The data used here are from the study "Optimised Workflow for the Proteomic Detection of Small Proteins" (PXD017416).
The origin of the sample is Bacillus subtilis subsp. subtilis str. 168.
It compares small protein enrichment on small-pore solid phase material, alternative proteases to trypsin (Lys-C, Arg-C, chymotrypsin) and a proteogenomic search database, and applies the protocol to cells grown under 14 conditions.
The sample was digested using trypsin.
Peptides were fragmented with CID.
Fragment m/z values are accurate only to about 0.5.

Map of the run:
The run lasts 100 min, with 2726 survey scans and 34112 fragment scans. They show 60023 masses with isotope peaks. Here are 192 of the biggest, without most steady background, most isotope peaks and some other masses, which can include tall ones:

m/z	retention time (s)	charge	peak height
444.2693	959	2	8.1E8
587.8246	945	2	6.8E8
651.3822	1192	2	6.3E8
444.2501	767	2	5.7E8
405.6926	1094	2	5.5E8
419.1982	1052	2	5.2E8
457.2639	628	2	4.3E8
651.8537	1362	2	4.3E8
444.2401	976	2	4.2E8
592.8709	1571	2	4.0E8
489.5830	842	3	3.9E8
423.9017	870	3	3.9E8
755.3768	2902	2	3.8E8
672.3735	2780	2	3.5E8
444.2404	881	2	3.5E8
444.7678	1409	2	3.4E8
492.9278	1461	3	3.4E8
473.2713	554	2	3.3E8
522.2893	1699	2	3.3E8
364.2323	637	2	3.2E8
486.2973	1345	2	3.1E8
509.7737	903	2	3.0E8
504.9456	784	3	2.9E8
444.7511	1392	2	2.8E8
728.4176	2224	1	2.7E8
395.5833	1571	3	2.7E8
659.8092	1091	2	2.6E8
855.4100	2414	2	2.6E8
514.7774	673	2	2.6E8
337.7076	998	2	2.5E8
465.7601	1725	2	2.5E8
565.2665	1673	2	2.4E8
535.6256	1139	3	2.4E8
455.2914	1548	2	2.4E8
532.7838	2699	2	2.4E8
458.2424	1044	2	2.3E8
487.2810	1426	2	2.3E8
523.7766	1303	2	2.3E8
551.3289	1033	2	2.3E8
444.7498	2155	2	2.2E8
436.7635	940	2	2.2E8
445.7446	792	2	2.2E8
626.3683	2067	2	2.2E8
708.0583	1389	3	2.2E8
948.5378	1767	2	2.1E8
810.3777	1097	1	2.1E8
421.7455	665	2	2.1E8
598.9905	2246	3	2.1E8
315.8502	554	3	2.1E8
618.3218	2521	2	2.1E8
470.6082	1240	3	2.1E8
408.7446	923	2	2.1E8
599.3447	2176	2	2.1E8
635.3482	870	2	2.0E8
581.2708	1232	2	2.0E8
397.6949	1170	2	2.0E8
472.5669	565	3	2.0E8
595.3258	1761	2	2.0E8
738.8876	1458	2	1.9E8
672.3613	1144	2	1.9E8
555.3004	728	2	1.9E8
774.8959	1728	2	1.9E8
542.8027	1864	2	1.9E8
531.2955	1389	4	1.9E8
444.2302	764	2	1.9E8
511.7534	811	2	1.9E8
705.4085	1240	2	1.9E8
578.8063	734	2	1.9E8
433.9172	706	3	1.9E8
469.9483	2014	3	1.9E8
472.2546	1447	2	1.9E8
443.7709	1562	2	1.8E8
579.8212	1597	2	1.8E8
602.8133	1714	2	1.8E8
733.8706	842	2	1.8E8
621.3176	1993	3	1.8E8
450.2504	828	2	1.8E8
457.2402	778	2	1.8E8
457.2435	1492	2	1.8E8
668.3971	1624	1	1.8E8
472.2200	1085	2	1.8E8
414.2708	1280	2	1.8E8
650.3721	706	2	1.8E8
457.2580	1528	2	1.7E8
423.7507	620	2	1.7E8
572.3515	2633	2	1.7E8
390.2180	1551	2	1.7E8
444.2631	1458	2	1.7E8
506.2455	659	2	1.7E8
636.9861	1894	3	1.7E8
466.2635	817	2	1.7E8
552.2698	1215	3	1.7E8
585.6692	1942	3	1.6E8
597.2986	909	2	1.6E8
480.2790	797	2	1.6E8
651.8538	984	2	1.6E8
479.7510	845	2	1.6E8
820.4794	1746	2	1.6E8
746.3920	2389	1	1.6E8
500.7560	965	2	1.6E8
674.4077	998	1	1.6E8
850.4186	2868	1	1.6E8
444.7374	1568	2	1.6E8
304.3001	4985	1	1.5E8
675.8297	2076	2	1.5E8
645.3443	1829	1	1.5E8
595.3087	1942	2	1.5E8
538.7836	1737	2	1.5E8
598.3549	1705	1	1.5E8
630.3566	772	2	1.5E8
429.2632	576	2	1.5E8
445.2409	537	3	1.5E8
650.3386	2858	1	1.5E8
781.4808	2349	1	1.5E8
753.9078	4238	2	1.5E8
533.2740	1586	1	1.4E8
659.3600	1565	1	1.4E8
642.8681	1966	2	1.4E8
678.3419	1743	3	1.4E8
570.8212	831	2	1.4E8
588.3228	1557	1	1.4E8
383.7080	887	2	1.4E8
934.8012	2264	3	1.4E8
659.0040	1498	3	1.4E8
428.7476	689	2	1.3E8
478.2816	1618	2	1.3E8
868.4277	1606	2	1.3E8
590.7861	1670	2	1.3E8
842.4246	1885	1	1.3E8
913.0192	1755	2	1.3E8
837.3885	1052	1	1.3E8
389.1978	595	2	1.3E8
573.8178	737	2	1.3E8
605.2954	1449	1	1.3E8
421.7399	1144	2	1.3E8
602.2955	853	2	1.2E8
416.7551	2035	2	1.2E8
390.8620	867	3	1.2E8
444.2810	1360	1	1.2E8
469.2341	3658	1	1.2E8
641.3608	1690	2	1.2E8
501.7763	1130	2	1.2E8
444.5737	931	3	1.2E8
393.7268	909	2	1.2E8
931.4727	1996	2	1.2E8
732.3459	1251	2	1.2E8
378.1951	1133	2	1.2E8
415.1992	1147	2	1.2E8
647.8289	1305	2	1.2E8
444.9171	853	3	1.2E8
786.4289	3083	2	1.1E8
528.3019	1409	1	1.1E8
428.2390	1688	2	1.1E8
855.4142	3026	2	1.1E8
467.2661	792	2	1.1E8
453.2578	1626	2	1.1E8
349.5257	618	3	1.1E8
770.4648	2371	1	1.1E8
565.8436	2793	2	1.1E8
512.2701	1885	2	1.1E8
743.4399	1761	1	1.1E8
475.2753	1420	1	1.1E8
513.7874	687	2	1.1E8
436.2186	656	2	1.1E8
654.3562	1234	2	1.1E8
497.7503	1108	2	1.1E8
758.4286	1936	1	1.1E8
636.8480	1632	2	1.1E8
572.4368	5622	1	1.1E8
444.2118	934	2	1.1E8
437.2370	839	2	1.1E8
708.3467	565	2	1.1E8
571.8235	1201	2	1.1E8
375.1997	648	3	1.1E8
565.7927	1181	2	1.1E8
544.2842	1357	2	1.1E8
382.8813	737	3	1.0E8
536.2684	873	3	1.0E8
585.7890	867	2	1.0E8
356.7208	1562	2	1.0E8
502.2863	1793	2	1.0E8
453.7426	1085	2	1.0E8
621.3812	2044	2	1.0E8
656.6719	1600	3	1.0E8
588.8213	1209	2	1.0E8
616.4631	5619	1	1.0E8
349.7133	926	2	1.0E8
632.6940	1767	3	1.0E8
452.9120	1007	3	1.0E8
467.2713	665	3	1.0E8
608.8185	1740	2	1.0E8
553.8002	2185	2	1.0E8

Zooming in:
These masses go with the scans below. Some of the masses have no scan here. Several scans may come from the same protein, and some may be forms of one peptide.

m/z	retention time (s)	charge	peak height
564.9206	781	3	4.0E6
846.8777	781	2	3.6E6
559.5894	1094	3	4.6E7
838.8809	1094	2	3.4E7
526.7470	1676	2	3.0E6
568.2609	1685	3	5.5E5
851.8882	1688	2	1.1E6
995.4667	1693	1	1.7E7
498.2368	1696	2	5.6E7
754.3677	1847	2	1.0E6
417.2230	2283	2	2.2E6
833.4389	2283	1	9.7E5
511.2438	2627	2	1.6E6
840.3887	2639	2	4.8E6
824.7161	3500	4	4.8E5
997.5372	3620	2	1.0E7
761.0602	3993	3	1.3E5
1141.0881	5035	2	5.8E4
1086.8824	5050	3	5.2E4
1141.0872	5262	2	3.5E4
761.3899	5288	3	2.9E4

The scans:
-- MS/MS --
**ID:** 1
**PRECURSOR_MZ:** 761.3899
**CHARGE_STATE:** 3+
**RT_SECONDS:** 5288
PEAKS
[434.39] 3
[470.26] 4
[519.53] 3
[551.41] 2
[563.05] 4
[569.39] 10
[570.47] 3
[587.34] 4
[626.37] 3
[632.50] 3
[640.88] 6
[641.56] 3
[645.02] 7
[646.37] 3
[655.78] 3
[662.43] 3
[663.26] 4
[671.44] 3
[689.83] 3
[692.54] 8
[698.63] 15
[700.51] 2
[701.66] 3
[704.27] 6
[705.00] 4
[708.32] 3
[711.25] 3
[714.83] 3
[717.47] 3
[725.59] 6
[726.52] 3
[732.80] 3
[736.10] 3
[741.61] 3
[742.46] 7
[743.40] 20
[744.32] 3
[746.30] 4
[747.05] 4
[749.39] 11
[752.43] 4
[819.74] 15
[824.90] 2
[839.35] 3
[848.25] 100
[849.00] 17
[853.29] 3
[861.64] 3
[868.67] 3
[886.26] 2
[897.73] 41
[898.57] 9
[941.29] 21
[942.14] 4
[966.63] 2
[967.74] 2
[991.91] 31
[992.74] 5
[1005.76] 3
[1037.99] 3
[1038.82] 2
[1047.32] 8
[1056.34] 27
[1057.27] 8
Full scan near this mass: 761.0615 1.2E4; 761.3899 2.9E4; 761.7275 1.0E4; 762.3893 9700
ID: AVETSVGELDGVSAVHVN(deam)LEAGK
Reliability: 70%
Source protein: Copper chaperone CopZ (copZ, O32221), if the peptide is right
Marked peaks: 819.74 [y16²⁺] | 848.25 [y17²⁺] | 897.73 [y18²⁺] | 941.29 [y19²⁺] | 991.91 [y20²⁺] | 1056.34 [y21²⁺] | 587.34 [b6] | 569.39 [b6-H2O] | 570.47 [b6-H2O 13C]

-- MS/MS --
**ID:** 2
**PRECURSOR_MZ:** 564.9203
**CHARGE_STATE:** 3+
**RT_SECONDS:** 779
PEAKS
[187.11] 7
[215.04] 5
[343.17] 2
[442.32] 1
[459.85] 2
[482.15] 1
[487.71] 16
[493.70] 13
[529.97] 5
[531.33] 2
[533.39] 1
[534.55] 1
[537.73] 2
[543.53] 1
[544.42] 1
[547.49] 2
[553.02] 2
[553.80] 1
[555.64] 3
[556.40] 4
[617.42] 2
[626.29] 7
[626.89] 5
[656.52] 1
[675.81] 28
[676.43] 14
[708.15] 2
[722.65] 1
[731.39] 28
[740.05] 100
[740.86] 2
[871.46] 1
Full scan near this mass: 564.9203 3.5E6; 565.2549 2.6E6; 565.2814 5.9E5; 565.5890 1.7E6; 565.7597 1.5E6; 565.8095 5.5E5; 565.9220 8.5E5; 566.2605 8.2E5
ID: TLQVEGM(ox)SC(cam)QHC(cam)VK
Reliability: 90%
Source protein: Copper chaperone CopZ (copZ, O32221)
Marked peaks: 626.29 [y10²⁺] | 675.81 [y11²⁺] | 740.05 [y12²⁺] | 493.70 [y12³⁺] | 531.33 [y13³⁺] | 215.04 [b2] | 487.71 [y12-H2O³⁺] | 187.11 [a2]

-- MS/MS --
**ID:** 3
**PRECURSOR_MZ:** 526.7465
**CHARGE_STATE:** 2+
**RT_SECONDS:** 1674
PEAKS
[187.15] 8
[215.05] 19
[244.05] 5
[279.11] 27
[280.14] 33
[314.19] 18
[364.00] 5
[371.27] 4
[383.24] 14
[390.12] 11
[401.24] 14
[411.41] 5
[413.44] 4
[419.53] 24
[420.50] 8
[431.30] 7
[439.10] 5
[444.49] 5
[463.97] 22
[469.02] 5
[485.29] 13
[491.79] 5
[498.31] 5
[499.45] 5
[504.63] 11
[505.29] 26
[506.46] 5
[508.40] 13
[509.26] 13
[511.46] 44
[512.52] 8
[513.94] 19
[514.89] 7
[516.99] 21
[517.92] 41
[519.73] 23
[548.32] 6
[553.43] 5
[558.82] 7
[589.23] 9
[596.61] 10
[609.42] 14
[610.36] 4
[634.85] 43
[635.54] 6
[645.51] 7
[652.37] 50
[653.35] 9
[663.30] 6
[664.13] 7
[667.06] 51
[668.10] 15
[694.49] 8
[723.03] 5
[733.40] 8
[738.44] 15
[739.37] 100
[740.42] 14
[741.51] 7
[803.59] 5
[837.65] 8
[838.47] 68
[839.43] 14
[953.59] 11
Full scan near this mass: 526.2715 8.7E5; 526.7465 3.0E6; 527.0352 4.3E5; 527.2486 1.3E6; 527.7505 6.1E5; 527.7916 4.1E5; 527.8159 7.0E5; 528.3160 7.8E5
ID: VDVSFDAD(cam)K
Reliability: 60%
Alternative assignments: VDVSFDADK(cam) (prob. 10%)
Positional isomers that this scan does not fully resolve.
Source protein: Copper chaperone CopZ (copZ, O32221), if the peptide is right
Marked peaks for the leading candidate: 390.12 [y3] | 505.29 [y4] | 652.37 [y5] | 739.37 [y6] | 838.47 [y7] | 953.59 [y8] | 215.05 [b2] | 314.19 [b3] | 401.24 [b4] | 548.32 [b5] | 663.30 [b6] | 383.24 [b4-H2O] | 187.15 [a2] | 517.92 [prec-H2O²⁺] | 506.46 [y4 13C] | 653.35 [y5 13C] | 740.42 [y6 13C] | 839.43 [y7 13C]

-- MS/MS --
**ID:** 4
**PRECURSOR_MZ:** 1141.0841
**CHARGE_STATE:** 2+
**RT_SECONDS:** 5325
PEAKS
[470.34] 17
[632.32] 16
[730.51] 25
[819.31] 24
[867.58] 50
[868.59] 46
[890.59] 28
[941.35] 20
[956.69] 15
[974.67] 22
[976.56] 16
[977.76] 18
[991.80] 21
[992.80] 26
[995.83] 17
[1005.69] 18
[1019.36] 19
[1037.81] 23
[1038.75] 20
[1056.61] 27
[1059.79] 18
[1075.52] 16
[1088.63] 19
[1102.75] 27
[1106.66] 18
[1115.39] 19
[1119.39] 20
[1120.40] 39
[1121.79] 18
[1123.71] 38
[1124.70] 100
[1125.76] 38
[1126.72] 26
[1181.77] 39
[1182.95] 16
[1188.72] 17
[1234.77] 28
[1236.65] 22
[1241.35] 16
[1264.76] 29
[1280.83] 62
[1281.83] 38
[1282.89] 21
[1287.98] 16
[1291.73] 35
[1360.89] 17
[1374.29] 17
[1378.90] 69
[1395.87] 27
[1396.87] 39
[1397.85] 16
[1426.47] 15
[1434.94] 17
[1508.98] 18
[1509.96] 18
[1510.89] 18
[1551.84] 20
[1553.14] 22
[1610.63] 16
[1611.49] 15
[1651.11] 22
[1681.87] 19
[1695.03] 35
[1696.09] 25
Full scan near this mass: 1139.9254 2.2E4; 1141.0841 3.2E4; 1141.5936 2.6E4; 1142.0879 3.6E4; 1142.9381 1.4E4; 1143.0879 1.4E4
ID: AVETSVGELDGVSAVHVNLEAGK
Reliability: 99%
Source protein: Copper chaperone CopZ (copZ, O32221)
Marked peaks: 730.51 [y7] | 867.58 [y8] | 1037.81 [y10] | 1124.70 [y11] | 1280.83 [y13] | 1395.87 [y14] | 1508.98 [y15] | 1695.03 [y17] | 941.35 [y19²⁺] | 991.80 [y20²⁺] | 1551.84 [b16] | 470.34 [b5-H2O] | 1396.87 [b15-H2O] | 1125.76 [y11 13C] | 1281.83 [y13 13C] | 1397.85 [b15-H2O 13C] | 1509.96 [y15 13C] | 1696.09 [y17 13C]

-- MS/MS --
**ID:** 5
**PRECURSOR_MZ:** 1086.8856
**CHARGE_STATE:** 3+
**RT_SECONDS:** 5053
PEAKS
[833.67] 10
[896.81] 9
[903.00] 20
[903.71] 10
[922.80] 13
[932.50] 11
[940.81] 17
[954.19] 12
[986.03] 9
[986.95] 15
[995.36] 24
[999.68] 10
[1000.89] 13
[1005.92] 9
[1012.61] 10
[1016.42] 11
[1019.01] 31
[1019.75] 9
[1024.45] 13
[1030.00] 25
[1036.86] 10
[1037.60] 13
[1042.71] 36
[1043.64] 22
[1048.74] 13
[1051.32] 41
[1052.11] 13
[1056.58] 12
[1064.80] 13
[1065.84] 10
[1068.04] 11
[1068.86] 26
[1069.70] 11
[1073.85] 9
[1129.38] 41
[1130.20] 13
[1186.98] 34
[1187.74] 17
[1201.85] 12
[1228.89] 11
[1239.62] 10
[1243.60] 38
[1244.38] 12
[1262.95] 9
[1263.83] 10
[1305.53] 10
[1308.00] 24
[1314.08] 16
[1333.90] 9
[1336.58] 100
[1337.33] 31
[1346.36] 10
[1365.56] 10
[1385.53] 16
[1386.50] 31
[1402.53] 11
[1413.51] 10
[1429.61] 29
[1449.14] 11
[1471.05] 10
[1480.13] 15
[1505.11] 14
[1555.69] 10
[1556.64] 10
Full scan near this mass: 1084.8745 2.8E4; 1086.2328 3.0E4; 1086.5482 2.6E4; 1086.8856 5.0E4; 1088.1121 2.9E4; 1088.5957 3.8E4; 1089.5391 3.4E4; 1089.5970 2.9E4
ID: AVETSVGELDGVSAVHVN(deam)LEAGKVDVSFDADK
Reliability: 90%
Source protein: Copper chaperone CopZ (copZ, O32221)
Marked peaks: 995.36 [y9] | 1051.32 [y20²⁺] | 1129.38 [y22²⁺] | 1186.98 [y23²⁺] | 1243.60 [y24²⁺] | 1336.58 [y26²⁺] | 1386.50 [y27²⁺] | 1429.61 [y28²⁺] | 1480.13 [y29²⁺] | 1068.86 [b22²⁺] | 1239.62 [b25²⁺] | 1042.71 [y20-H2O²⁺]

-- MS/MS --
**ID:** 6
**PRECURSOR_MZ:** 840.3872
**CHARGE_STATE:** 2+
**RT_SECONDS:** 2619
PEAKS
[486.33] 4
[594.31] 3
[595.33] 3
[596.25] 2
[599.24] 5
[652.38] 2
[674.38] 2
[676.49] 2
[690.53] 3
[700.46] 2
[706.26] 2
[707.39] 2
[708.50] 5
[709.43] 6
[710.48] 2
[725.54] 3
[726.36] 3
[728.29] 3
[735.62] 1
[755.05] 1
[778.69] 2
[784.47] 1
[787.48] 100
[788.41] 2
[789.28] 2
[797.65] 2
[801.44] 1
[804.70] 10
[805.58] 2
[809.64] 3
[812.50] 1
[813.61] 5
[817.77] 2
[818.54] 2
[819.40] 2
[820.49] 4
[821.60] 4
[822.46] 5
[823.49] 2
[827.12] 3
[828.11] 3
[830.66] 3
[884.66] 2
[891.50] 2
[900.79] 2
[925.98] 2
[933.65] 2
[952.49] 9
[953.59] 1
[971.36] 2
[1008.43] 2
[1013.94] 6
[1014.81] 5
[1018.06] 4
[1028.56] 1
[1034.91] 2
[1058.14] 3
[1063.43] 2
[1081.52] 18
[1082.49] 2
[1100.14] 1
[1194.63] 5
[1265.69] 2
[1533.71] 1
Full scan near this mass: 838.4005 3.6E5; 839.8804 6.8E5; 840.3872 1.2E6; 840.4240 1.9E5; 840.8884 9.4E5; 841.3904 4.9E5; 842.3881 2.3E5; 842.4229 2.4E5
ID: DIADAIEDQGYD(cam)VAK
Reliability: 70%
Source protein: Copper chaperone CopZ (copZ, O32221), if the peptide is right
Marked peaks: 652.38 [y5] | 709.43 [y6] | 952.49 [y8] | 1081.52 [y9] | 1194.63 [y10] | 1265.69 [y11] | 726.36 [y13²⁺] | 486.33 [b5] | 599.24 [b6] | 728.29 [b7] | 971.36 [b9] | 1533.71 [b14] | 820.49 [y7-NH3] | 1082.49 [y9 13C]

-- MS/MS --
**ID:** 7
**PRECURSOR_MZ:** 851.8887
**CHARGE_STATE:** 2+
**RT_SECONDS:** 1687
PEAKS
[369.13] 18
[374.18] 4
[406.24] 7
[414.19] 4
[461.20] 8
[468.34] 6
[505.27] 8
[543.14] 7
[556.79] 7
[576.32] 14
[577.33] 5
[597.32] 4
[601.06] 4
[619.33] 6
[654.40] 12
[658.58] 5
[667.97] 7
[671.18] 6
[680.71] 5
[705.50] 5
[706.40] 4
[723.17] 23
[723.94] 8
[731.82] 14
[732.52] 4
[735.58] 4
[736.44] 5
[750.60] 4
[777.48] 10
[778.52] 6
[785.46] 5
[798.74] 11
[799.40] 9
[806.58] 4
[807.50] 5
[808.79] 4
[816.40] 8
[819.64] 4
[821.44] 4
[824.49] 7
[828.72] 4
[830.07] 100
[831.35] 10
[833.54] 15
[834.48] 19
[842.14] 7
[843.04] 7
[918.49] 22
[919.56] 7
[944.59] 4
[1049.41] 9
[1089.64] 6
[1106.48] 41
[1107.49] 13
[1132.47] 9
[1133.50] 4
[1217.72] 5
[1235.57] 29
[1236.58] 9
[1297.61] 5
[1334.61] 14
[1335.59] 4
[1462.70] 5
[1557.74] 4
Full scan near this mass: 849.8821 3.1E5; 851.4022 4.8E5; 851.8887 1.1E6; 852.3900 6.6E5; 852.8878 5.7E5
ID: (+26)-TLQVEGMSC(cam)QHC(cam)VK
Reliability: 90%
Source protein: Copper chaperone CopZ (copZ, O32221)
Marked peaks: 406.24 [y3] | 831.35 [y6] | 918.49 [y7] | 1049.41 [y8] | 1106.48 [y9] | 1235.57 [y10] | 1334.61 [y11] | 667.97 [y11²⁺] | 1462.70 [y12] | 731.82 [y12²⁺] | 369.13 [b3] | 468.34 [b4] | 597.32 [b5] | 654.40 [b6] | 785.46 [b7] | 1297.61 [b11] | 1557.74 [y13-H2O] | 843.04 [prec-H2O²⁺] | 919.56 [y7 13C] | 1107.49 [y9 13C] | 1236.58 [y10 13C] | 1335.59 [y11 13C]

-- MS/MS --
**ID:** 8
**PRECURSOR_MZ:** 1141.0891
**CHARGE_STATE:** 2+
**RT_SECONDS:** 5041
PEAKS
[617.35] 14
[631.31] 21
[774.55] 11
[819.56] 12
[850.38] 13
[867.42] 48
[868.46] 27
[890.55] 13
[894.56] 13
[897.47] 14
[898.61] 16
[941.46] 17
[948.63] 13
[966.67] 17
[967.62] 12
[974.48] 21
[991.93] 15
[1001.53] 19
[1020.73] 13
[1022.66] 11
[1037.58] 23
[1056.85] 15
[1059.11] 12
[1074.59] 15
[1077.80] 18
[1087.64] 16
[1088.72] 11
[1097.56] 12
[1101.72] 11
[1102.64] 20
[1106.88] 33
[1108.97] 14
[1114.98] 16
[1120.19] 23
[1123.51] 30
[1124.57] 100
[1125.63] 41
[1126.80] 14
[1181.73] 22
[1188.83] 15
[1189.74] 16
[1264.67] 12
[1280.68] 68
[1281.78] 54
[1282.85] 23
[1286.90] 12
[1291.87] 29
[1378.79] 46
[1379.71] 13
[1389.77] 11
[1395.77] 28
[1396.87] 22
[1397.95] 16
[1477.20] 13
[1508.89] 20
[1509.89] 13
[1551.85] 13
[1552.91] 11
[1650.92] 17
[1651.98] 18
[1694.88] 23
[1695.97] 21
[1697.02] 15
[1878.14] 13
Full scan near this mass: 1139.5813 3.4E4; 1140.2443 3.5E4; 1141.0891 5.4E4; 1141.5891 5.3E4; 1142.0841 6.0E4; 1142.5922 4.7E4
The same precursor as scan 4, but 5 min earlier. Recurring here: that scan's b16, y8, y10, y11, y13, y14, y15 and y17.
ID: AVETSVGELDGVSAVHVNLEAGK
Reliability: 99%
Source protein: Copper chaperone CopZ (copZ, O32221)
Marked peaks: 631.31 [y6] | 867.42 [y8] | 966.67 [y9] | 1037.58 [y10] | 1124.57 [y11] | 1280.68 [y13] | 1395.77 [y14] | 1508.89 [y15] | 819.56 [y16²⁺] | 1694.88 [y17] | 897.47 [y18²⁺] | 1001.53 [b10] | 1551.85 [b16] | 1650.92 [b17] | 967.62 [y9 13C] | 1125.63 [y11 13C] | 1281.78 [y13 13C] | 1396.87 [y14 13C] | 1509.89 [y15 13C] | 1552.91 [b16 13C] | 1651.98 [b17 13C] | 1695.97 [y17 13C]

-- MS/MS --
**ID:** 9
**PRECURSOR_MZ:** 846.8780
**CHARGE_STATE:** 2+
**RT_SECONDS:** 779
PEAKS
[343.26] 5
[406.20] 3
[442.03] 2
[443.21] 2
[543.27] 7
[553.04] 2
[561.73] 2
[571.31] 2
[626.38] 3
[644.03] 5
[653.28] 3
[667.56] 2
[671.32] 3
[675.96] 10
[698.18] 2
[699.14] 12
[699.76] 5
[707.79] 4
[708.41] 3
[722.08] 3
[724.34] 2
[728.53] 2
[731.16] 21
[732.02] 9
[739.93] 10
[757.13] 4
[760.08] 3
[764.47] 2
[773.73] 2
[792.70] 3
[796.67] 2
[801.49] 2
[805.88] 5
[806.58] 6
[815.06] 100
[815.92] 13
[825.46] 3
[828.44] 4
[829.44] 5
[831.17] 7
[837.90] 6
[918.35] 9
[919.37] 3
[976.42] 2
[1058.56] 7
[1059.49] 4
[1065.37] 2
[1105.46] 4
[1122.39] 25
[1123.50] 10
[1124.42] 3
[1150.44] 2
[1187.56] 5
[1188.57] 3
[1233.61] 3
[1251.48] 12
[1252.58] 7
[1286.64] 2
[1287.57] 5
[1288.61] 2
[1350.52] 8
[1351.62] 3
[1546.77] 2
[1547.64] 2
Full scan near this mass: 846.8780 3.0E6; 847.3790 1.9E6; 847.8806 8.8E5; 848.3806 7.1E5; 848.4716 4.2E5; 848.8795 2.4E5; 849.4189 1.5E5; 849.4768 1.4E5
The same neutral mass as scan 2, in a different charge state and at about the same time. Shared peaks include scan 2's y10²⁺, y11²⁺ and y12²⁺.
ID: TLQVEGM(ox)SC(cam)QHC(cam)VK
Reliability: 99%
Source protein: Copper chaperone CopZ (copZ, O32221)
Marked peaks: 406.20 [y3] | 671.32 [y5] | 918.35 [y7] | 1065.37 [y8] | 1122.39 [y9] | 1251.48 [y10] | 626.38 [y10²⁺] | 1350.52 [y11] | 675.96 [y11²⁺] | 739.93 [y12²⁺] | 343.26 [b3] | 571.31 [b5] | 1150.44 [b10] | 1287.57 [b11] | 653.28 [y5-H2O] | 1105.46 [y9-NH3] | 837.90 [prec-H2O²⁺] | 919.37 [y7 13C] | 1123.50 [y9 13C] | 1252.58 [y10 13C] | 1288.61 [b11 13C] | 1351.62 [y11 13C]

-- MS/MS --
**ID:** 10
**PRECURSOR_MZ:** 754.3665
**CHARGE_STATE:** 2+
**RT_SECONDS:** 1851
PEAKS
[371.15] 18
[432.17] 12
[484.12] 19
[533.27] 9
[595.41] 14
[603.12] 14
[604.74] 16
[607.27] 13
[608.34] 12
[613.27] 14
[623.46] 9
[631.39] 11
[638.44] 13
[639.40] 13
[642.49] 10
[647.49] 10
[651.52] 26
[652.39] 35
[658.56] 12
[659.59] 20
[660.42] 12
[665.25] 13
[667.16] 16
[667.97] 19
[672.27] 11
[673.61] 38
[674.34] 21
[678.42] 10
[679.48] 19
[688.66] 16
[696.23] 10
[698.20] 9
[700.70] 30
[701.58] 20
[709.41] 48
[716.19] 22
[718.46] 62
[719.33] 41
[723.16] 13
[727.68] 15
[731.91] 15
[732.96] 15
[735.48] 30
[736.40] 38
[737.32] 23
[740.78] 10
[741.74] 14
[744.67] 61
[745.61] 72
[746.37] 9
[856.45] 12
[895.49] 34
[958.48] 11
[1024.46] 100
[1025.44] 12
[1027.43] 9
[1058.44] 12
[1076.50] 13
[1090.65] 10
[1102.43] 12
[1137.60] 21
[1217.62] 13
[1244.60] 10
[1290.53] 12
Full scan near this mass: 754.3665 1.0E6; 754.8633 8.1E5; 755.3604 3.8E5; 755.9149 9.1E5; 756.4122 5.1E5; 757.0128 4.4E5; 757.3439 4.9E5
ID: IADAIEDQGYDVAK
Reliability: 99%
Source protein: Copper chaperone CopZ (copZ, O32221)
Marked peaks: 432.17 [y4] | 652.39 [y6] | 895.49 [y8] | 1024.46 [y9] | 1137.60 [y10] | 371.15 [b4] | 613.27 [b6] | 856.45 [b8] | 1076.50 [b10] | 1290.53 [b12] | 1058.44 [b10-H2O] | 595.41 [y5 or b6-H2O] | 745.61 [prec-H2O²⁺] | 1025.44 [y9 13C]

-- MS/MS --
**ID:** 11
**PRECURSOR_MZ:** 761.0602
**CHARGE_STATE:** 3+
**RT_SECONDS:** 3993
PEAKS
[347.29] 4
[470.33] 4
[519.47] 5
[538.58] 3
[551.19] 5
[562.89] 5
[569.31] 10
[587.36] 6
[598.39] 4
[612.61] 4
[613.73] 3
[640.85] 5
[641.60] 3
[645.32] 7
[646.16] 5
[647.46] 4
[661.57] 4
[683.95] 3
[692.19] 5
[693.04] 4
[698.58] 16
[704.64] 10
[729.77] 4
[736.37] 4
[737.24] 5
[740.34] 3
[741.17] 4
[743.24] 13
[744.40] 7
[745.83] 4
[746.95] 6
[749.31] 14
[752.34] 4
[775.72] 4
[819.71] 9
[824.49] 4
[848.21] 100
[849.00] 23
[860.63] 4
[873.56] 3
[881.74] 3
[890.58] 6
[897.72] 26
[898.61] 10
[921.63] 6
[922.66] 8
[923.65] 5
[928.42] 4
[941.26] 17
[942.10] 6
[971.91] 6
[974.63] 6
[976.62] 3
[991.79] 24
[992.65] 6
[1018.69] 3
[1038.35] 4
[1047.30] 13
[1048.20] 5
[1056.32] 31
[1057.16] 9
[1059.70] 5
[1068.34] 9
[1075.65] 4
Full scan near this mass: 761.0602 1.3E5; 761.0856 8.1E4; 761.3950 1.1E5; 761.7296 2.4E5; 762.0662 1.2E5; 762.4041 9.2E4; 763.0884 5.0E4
Compared with scan 5, the neutral mass is about 977.48 Da lighter. Moved by the same mass, divided by the ion's charge: scan 5's y20²⁺ to 562.89 (y11²⁺ here), y22²⁺ to 640.85 (y13²⁺ here), y23²⁺ to 698.58 (y14²⁺ here), y26²⁺ to 848.21 (y17²⁺ here), y27²⁺ to 897.72 (y18²⁺ here).
ID: AVETSVGELDGVSAVHVNLEAGK
Reliability: 99%
Source protein: Copper chaperone CopZ (copZ, O32221)
Marked peaks: 562.89 [y11²⁺] | 640.85 [y13²⁺] | 698.58 [y14²⁺] | 819.71 [y16²⁺] | 848.21 [y17²⁺] | 897.72 [y18²⁺] | 941.26 [y19²⁺] | 991.79 [y20²⁺] | 1056.32 [y21²⁺] | 704.64 [y21³⁺] | 587.36 [b6] | 1068.34 [b22²⁺] | 1047.30 [y21-H2O²⁺] | 569.31 [b6-H2O]

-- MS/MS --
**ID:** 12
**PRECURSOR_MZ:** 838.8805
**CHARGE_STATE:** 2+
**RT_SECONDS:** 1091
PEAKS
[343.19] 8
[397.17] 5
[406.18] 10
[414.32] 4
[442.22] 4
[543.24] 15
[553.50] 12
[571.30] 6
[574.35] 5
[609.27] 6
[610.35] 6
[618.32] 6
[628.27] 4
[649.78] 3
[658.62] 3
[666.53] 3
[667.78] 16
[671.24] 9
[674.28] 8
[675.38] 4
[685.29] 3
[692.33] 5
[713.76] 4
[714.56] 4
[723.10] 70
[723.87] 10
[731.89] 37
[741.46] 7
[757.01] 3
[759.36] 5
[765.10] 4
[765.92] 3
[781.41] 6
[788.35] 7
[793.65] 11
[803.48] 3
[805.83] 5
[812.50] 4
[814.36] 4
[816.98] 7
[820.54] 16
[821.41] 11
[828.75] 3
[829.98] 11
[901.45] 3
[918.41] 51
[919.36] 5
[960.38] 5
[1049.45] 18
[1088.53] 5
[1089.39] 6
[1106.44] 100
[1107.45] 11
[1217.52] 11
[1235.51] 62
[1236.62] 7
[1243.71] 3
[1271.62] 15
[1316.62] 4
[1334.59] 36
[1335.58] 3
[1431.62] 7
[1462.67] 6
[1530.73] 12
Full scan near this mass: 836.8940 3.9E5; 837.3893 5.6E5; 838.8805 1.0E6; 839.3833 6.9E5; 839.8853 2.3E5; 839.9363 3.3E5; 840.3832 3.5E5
Relative to scan 2, the neutral mass is about 15.99 Da lighter. Shifted by that mass, divided by the ion's charge: that scan's y10²⁺ to 618.32, y11²⁺ to 667.78, y12²⁺ to 731.89.
ID: TLQVEGMSC(cam)QHC(cam)VK
Reliability: 99%
Source protein: Copper chaperone CopZ (copZ, O32221)
Marked peaks: 406.18 [y3] | 543.24 [y4] | 671.24 [y5] | 918.41 [y7] | 1049.45 [y8] | 1106.44 [y9] | 1235.51 [y10] | 618.32 [y10²⁺] | 1334.59 [y11] | 667.78 [y11²⁺] | 1462.67 [y12] | 731.89 [y12²⁺] | 788.35 [y13²⁺] | 343.19 [b3] | 442.22 [b4] | 571.30 [b5] | 628.27 [b6] | 759.36 [b7] | 1271.62 [b11] | 1431.62 [b12] | 1530.73 [b13] | 814.36 [y6-NH3] | 901.45 [y7-NH3] | 1088.53 [y9-H2O] | 1089.39 [y9-NH3] | 1217.52 [y10-H2O] | 1316.62 [y11-H2O] | 723.10 [y12-H2O²⁺] | 741.46 [b7-H2O] | 414.32 [a4] | 553.50 [y9²⁺ or b5-H2O] | 829.98 [prec-H2O²⁺] | 919.36 [y7 13C] | 1107.45 [y9 13C] | 1236.62 [y10 13C] | 1335.58 [y11 13C]

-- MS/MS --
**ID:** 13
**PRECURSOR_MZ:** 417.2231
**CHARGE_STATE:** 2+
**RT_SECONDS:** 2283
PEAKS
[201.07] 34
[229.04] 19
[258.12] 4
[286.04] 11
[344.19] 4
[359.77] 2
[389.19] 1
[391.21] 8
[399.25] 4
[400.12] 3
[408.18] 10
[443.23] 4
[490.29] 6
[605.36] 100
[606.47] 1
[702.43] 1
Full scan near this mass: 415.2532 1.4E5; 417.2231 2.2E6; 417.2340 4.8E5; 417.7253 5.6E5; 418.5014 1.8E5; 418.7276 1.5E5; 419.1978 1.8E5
ID: DIDVPFK
Reliability: 99%
Source protein: Aconitate hydratase A (citB, P09339)
Marked peaks: 391.21 [y3] | 490.29 [y4] | 605.36 [y5] | 229.04 [b2] | 344.19 [b3] | 443.23 [b4] | 201.07 [a2] | 408.18 [prec-H2O²⁺] | 606.47 [y5 13C]

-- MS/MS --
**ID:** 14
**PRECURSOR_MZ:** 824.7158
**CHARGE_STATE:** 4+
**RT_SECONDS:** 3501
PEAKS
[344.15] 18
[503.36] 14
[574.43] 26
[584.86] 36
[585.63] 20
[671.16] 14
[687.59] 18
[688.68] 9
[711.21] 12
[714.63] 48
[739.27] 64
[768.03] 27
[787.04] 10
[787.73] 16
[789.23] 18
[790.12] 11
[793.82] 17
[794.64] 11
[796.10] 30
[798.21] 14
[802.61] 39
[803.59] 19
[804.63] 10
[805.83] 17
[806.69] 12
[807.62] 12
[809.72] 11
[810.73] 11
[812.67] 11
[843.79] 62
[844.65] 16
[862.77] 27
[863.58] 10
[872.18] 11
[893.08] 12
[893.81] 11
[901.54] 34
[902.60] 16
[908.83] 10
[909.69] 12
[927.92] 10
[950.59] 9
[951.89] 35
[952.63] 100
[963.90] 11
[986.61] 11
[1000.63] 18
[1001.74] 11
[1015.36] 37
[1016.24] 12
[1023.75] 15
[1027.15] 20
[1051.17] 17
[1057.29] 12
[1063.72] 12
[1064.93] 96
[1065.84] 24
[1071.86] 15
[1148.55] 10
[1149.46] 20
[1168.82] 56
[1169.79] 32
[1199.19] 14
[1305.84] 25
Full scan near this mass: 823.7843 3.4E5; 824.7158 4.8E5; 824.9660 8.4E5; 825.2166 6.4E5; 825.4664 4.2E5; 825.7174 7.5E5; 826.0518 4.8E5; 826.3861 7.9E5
ID: DIDVPFKPSRVILQDFTGVPAVVDLASLRK
Reliability: 99%
Source protein: Aconitate hydratase A (citB, P09339)
Marked peaks: 503.36 [y4] | 574.43 [y5] | 687.59 [y6] | 802.61 [y7] | 901.54 [y8] | 1000.63 [y9] | 1071.86 [y10] | 1168.82 [y11] | 584.86 [y11²⁺] | 787.04 [y15²⁺] | 908.83 [y17²⁺] | 714.63 [y20³⁺] | 1149.46 [y21²⁺] | 344.15 [b3] | 862.77 [b15²⁺] | 986.61 [b17²⁺] | 1015.36 [b18²⁺] | 1064.93 [b19²⁺] | 688.68 [y6 13C] | 803.59 [y7 13C] | 902.60 [y8 13C] | 1001.74 [y9 13C] | 1169.79 [y11 13C]

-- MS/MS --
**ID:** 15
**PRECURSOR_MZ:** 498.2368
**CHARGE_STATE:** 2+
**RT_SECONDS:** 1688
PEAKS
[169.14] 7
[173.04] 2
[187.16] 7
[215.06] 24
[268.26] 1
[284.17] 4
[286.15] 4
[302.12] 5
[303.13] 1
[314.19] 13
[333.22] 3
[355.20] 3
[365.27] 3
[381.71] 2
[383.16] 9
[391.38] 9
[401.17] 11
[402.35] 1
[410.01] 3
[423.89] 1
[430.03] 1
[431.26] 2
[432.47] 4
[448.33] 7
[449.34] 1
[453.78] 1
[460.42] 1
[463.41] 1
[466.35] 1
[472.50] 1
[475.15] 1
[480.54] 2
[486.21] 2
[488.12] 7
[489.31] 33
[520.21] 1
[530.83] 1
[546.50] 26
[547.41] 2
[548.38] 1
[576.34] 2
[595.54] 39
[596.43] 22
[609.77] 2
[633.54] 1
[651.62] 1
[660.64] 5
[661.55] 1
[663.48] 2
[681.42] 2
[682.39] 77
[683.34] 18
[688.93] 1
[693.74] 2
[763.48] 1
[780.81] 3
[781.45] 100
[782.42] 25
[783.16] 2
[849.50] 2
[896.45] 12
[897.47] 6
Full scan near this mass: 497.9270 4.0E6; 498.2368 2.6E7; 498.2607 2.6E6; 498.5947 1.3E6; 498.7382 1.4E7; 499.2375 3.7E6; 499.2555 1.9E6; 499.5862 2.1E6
ID: VDVSFDADK
Reliability: 99%
Source protein: Copper chaperone CopZ (copZ, O32221)
Marked peaks: 333.22 [y3] | 448.33 [y4] | 595.54 [y5] | 682.39 [y6] | 781.45 [y7] | 391.38 [y7²⁺] | 896.45 [y8] | 215.06 [b2] | 314.19 [b3] | 401.17 [b4] | 663.48 [b6] | 383.16 [b4-H2O] | 187.16 [a2] | 286.15 [a3] | 489.31 [prec-H2O²⁺] | 402.35 [b4 13C] | 449.34 [y4 13C] | 683.34 [y6 13C] | 782.42 [y7 13C] | 897.47 [y8 13C]

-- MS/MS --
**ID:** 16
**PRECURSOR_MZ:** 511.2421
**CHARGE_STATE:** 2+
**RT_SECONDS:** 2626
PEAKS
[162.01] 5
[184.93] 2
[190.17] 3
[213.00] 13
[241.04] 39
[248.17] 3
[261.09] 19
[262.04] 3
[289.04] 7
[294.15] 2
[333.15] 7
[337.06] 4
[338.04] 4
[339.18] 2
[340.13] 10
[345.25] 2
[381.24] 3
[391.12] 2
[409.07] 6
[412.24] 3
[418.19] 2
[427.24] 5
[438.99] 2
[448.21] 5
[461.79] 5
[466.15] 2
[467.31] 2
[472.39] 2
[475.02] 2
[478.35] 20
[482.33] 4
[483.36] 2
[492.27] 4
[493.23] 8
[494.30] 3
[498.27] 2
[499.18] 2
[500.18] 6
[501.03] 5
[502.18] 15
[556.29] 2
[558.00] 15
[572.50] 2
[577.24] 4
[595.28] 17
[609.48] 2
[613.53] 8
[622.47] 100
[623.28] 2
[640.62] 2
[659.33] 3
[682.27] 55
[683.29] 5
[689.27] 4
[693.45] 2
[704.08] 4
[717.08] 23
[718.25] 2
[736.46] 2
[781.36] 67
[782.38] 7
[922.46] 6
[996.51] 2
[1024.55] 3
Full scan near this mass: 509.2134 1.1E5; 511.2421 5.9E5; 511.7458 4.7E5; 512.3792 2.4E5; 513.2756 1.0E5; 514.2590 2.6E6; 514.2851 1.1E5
ID: unassigned

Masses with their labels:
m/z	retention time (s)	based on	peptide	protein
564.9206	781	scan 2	TLQVEGM(ox)SC(cam)QHC(cam)VK	copZ
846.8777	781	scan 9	TLQVEGM(ox)SC(cam)QHC(cam)VK	copZ
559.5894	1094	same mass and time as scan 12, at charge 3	TLQVEGMSC(cam)QHC(cam)VK	copZ
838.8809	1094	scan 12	TLQVEGMSC(cam)QHC(cam)VK	copZ
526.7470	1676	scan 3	VDVSFDAD(cam)K (uncertain)	copZ, if the peptide is right
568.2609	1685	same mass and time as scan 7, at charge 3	(+26)-TLQVEGMSC(cam)QHC(cam)VK	copZ
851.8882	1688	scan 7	(+26)-TLQVEGMSC(cam)QHC(cam)VK	copZ
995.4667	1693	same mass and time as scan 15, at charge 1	VDVSFDADK	copZ
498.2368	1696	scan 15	VDVSFDADK	copZ
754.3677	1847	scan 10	IADAIEDQGYDVAK	copZ
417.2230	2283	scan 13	DIDVPFK	citB
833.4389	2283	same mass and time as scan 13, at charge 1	DIDVPFK	citB
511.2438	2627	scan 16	not assigned	-
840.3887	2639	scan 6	DIADAIEDQGYD(cam)VAK (uncertain)	copZ, if the peptide is right
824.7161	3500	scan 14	DIDVPFKPSRVILQDFTGVPAVVDLASLRK	citB
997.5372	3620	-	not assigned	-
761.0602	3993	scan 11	AVETSVGELDGVSAVHVNLEAGK	copZ
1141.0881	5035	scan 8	AVETSVGELDGVSAVHVNLEAGK	copZ
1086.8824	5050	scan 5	AVETSVGELDGVSAVHVN(deam)LEAGKVDVSFDADK	copZ
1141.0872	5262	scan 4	AVETSVGELDGVSAVHVNLEAGK	copZ
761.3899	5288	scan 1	AVETSVGELDGVSAVHVN(deam)LEAGK (uncertain)	copZ, if the peptide is right

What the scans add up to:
- Scans 2, 4, 5, 7, 8, 9, 10, 11, 12 and 15: 5 peptides of Copper chaperone CopZ (copZ, O32221). These scans cover residues 5-50 and 56-69 of its 69 residues. Scans 1, 3 and 6 may belong here too.
- Scans 13 and 14: 2 peptides of Aconitate hydratase A (citB, P09339). These scans cover residues 83-112 of its 909 residues.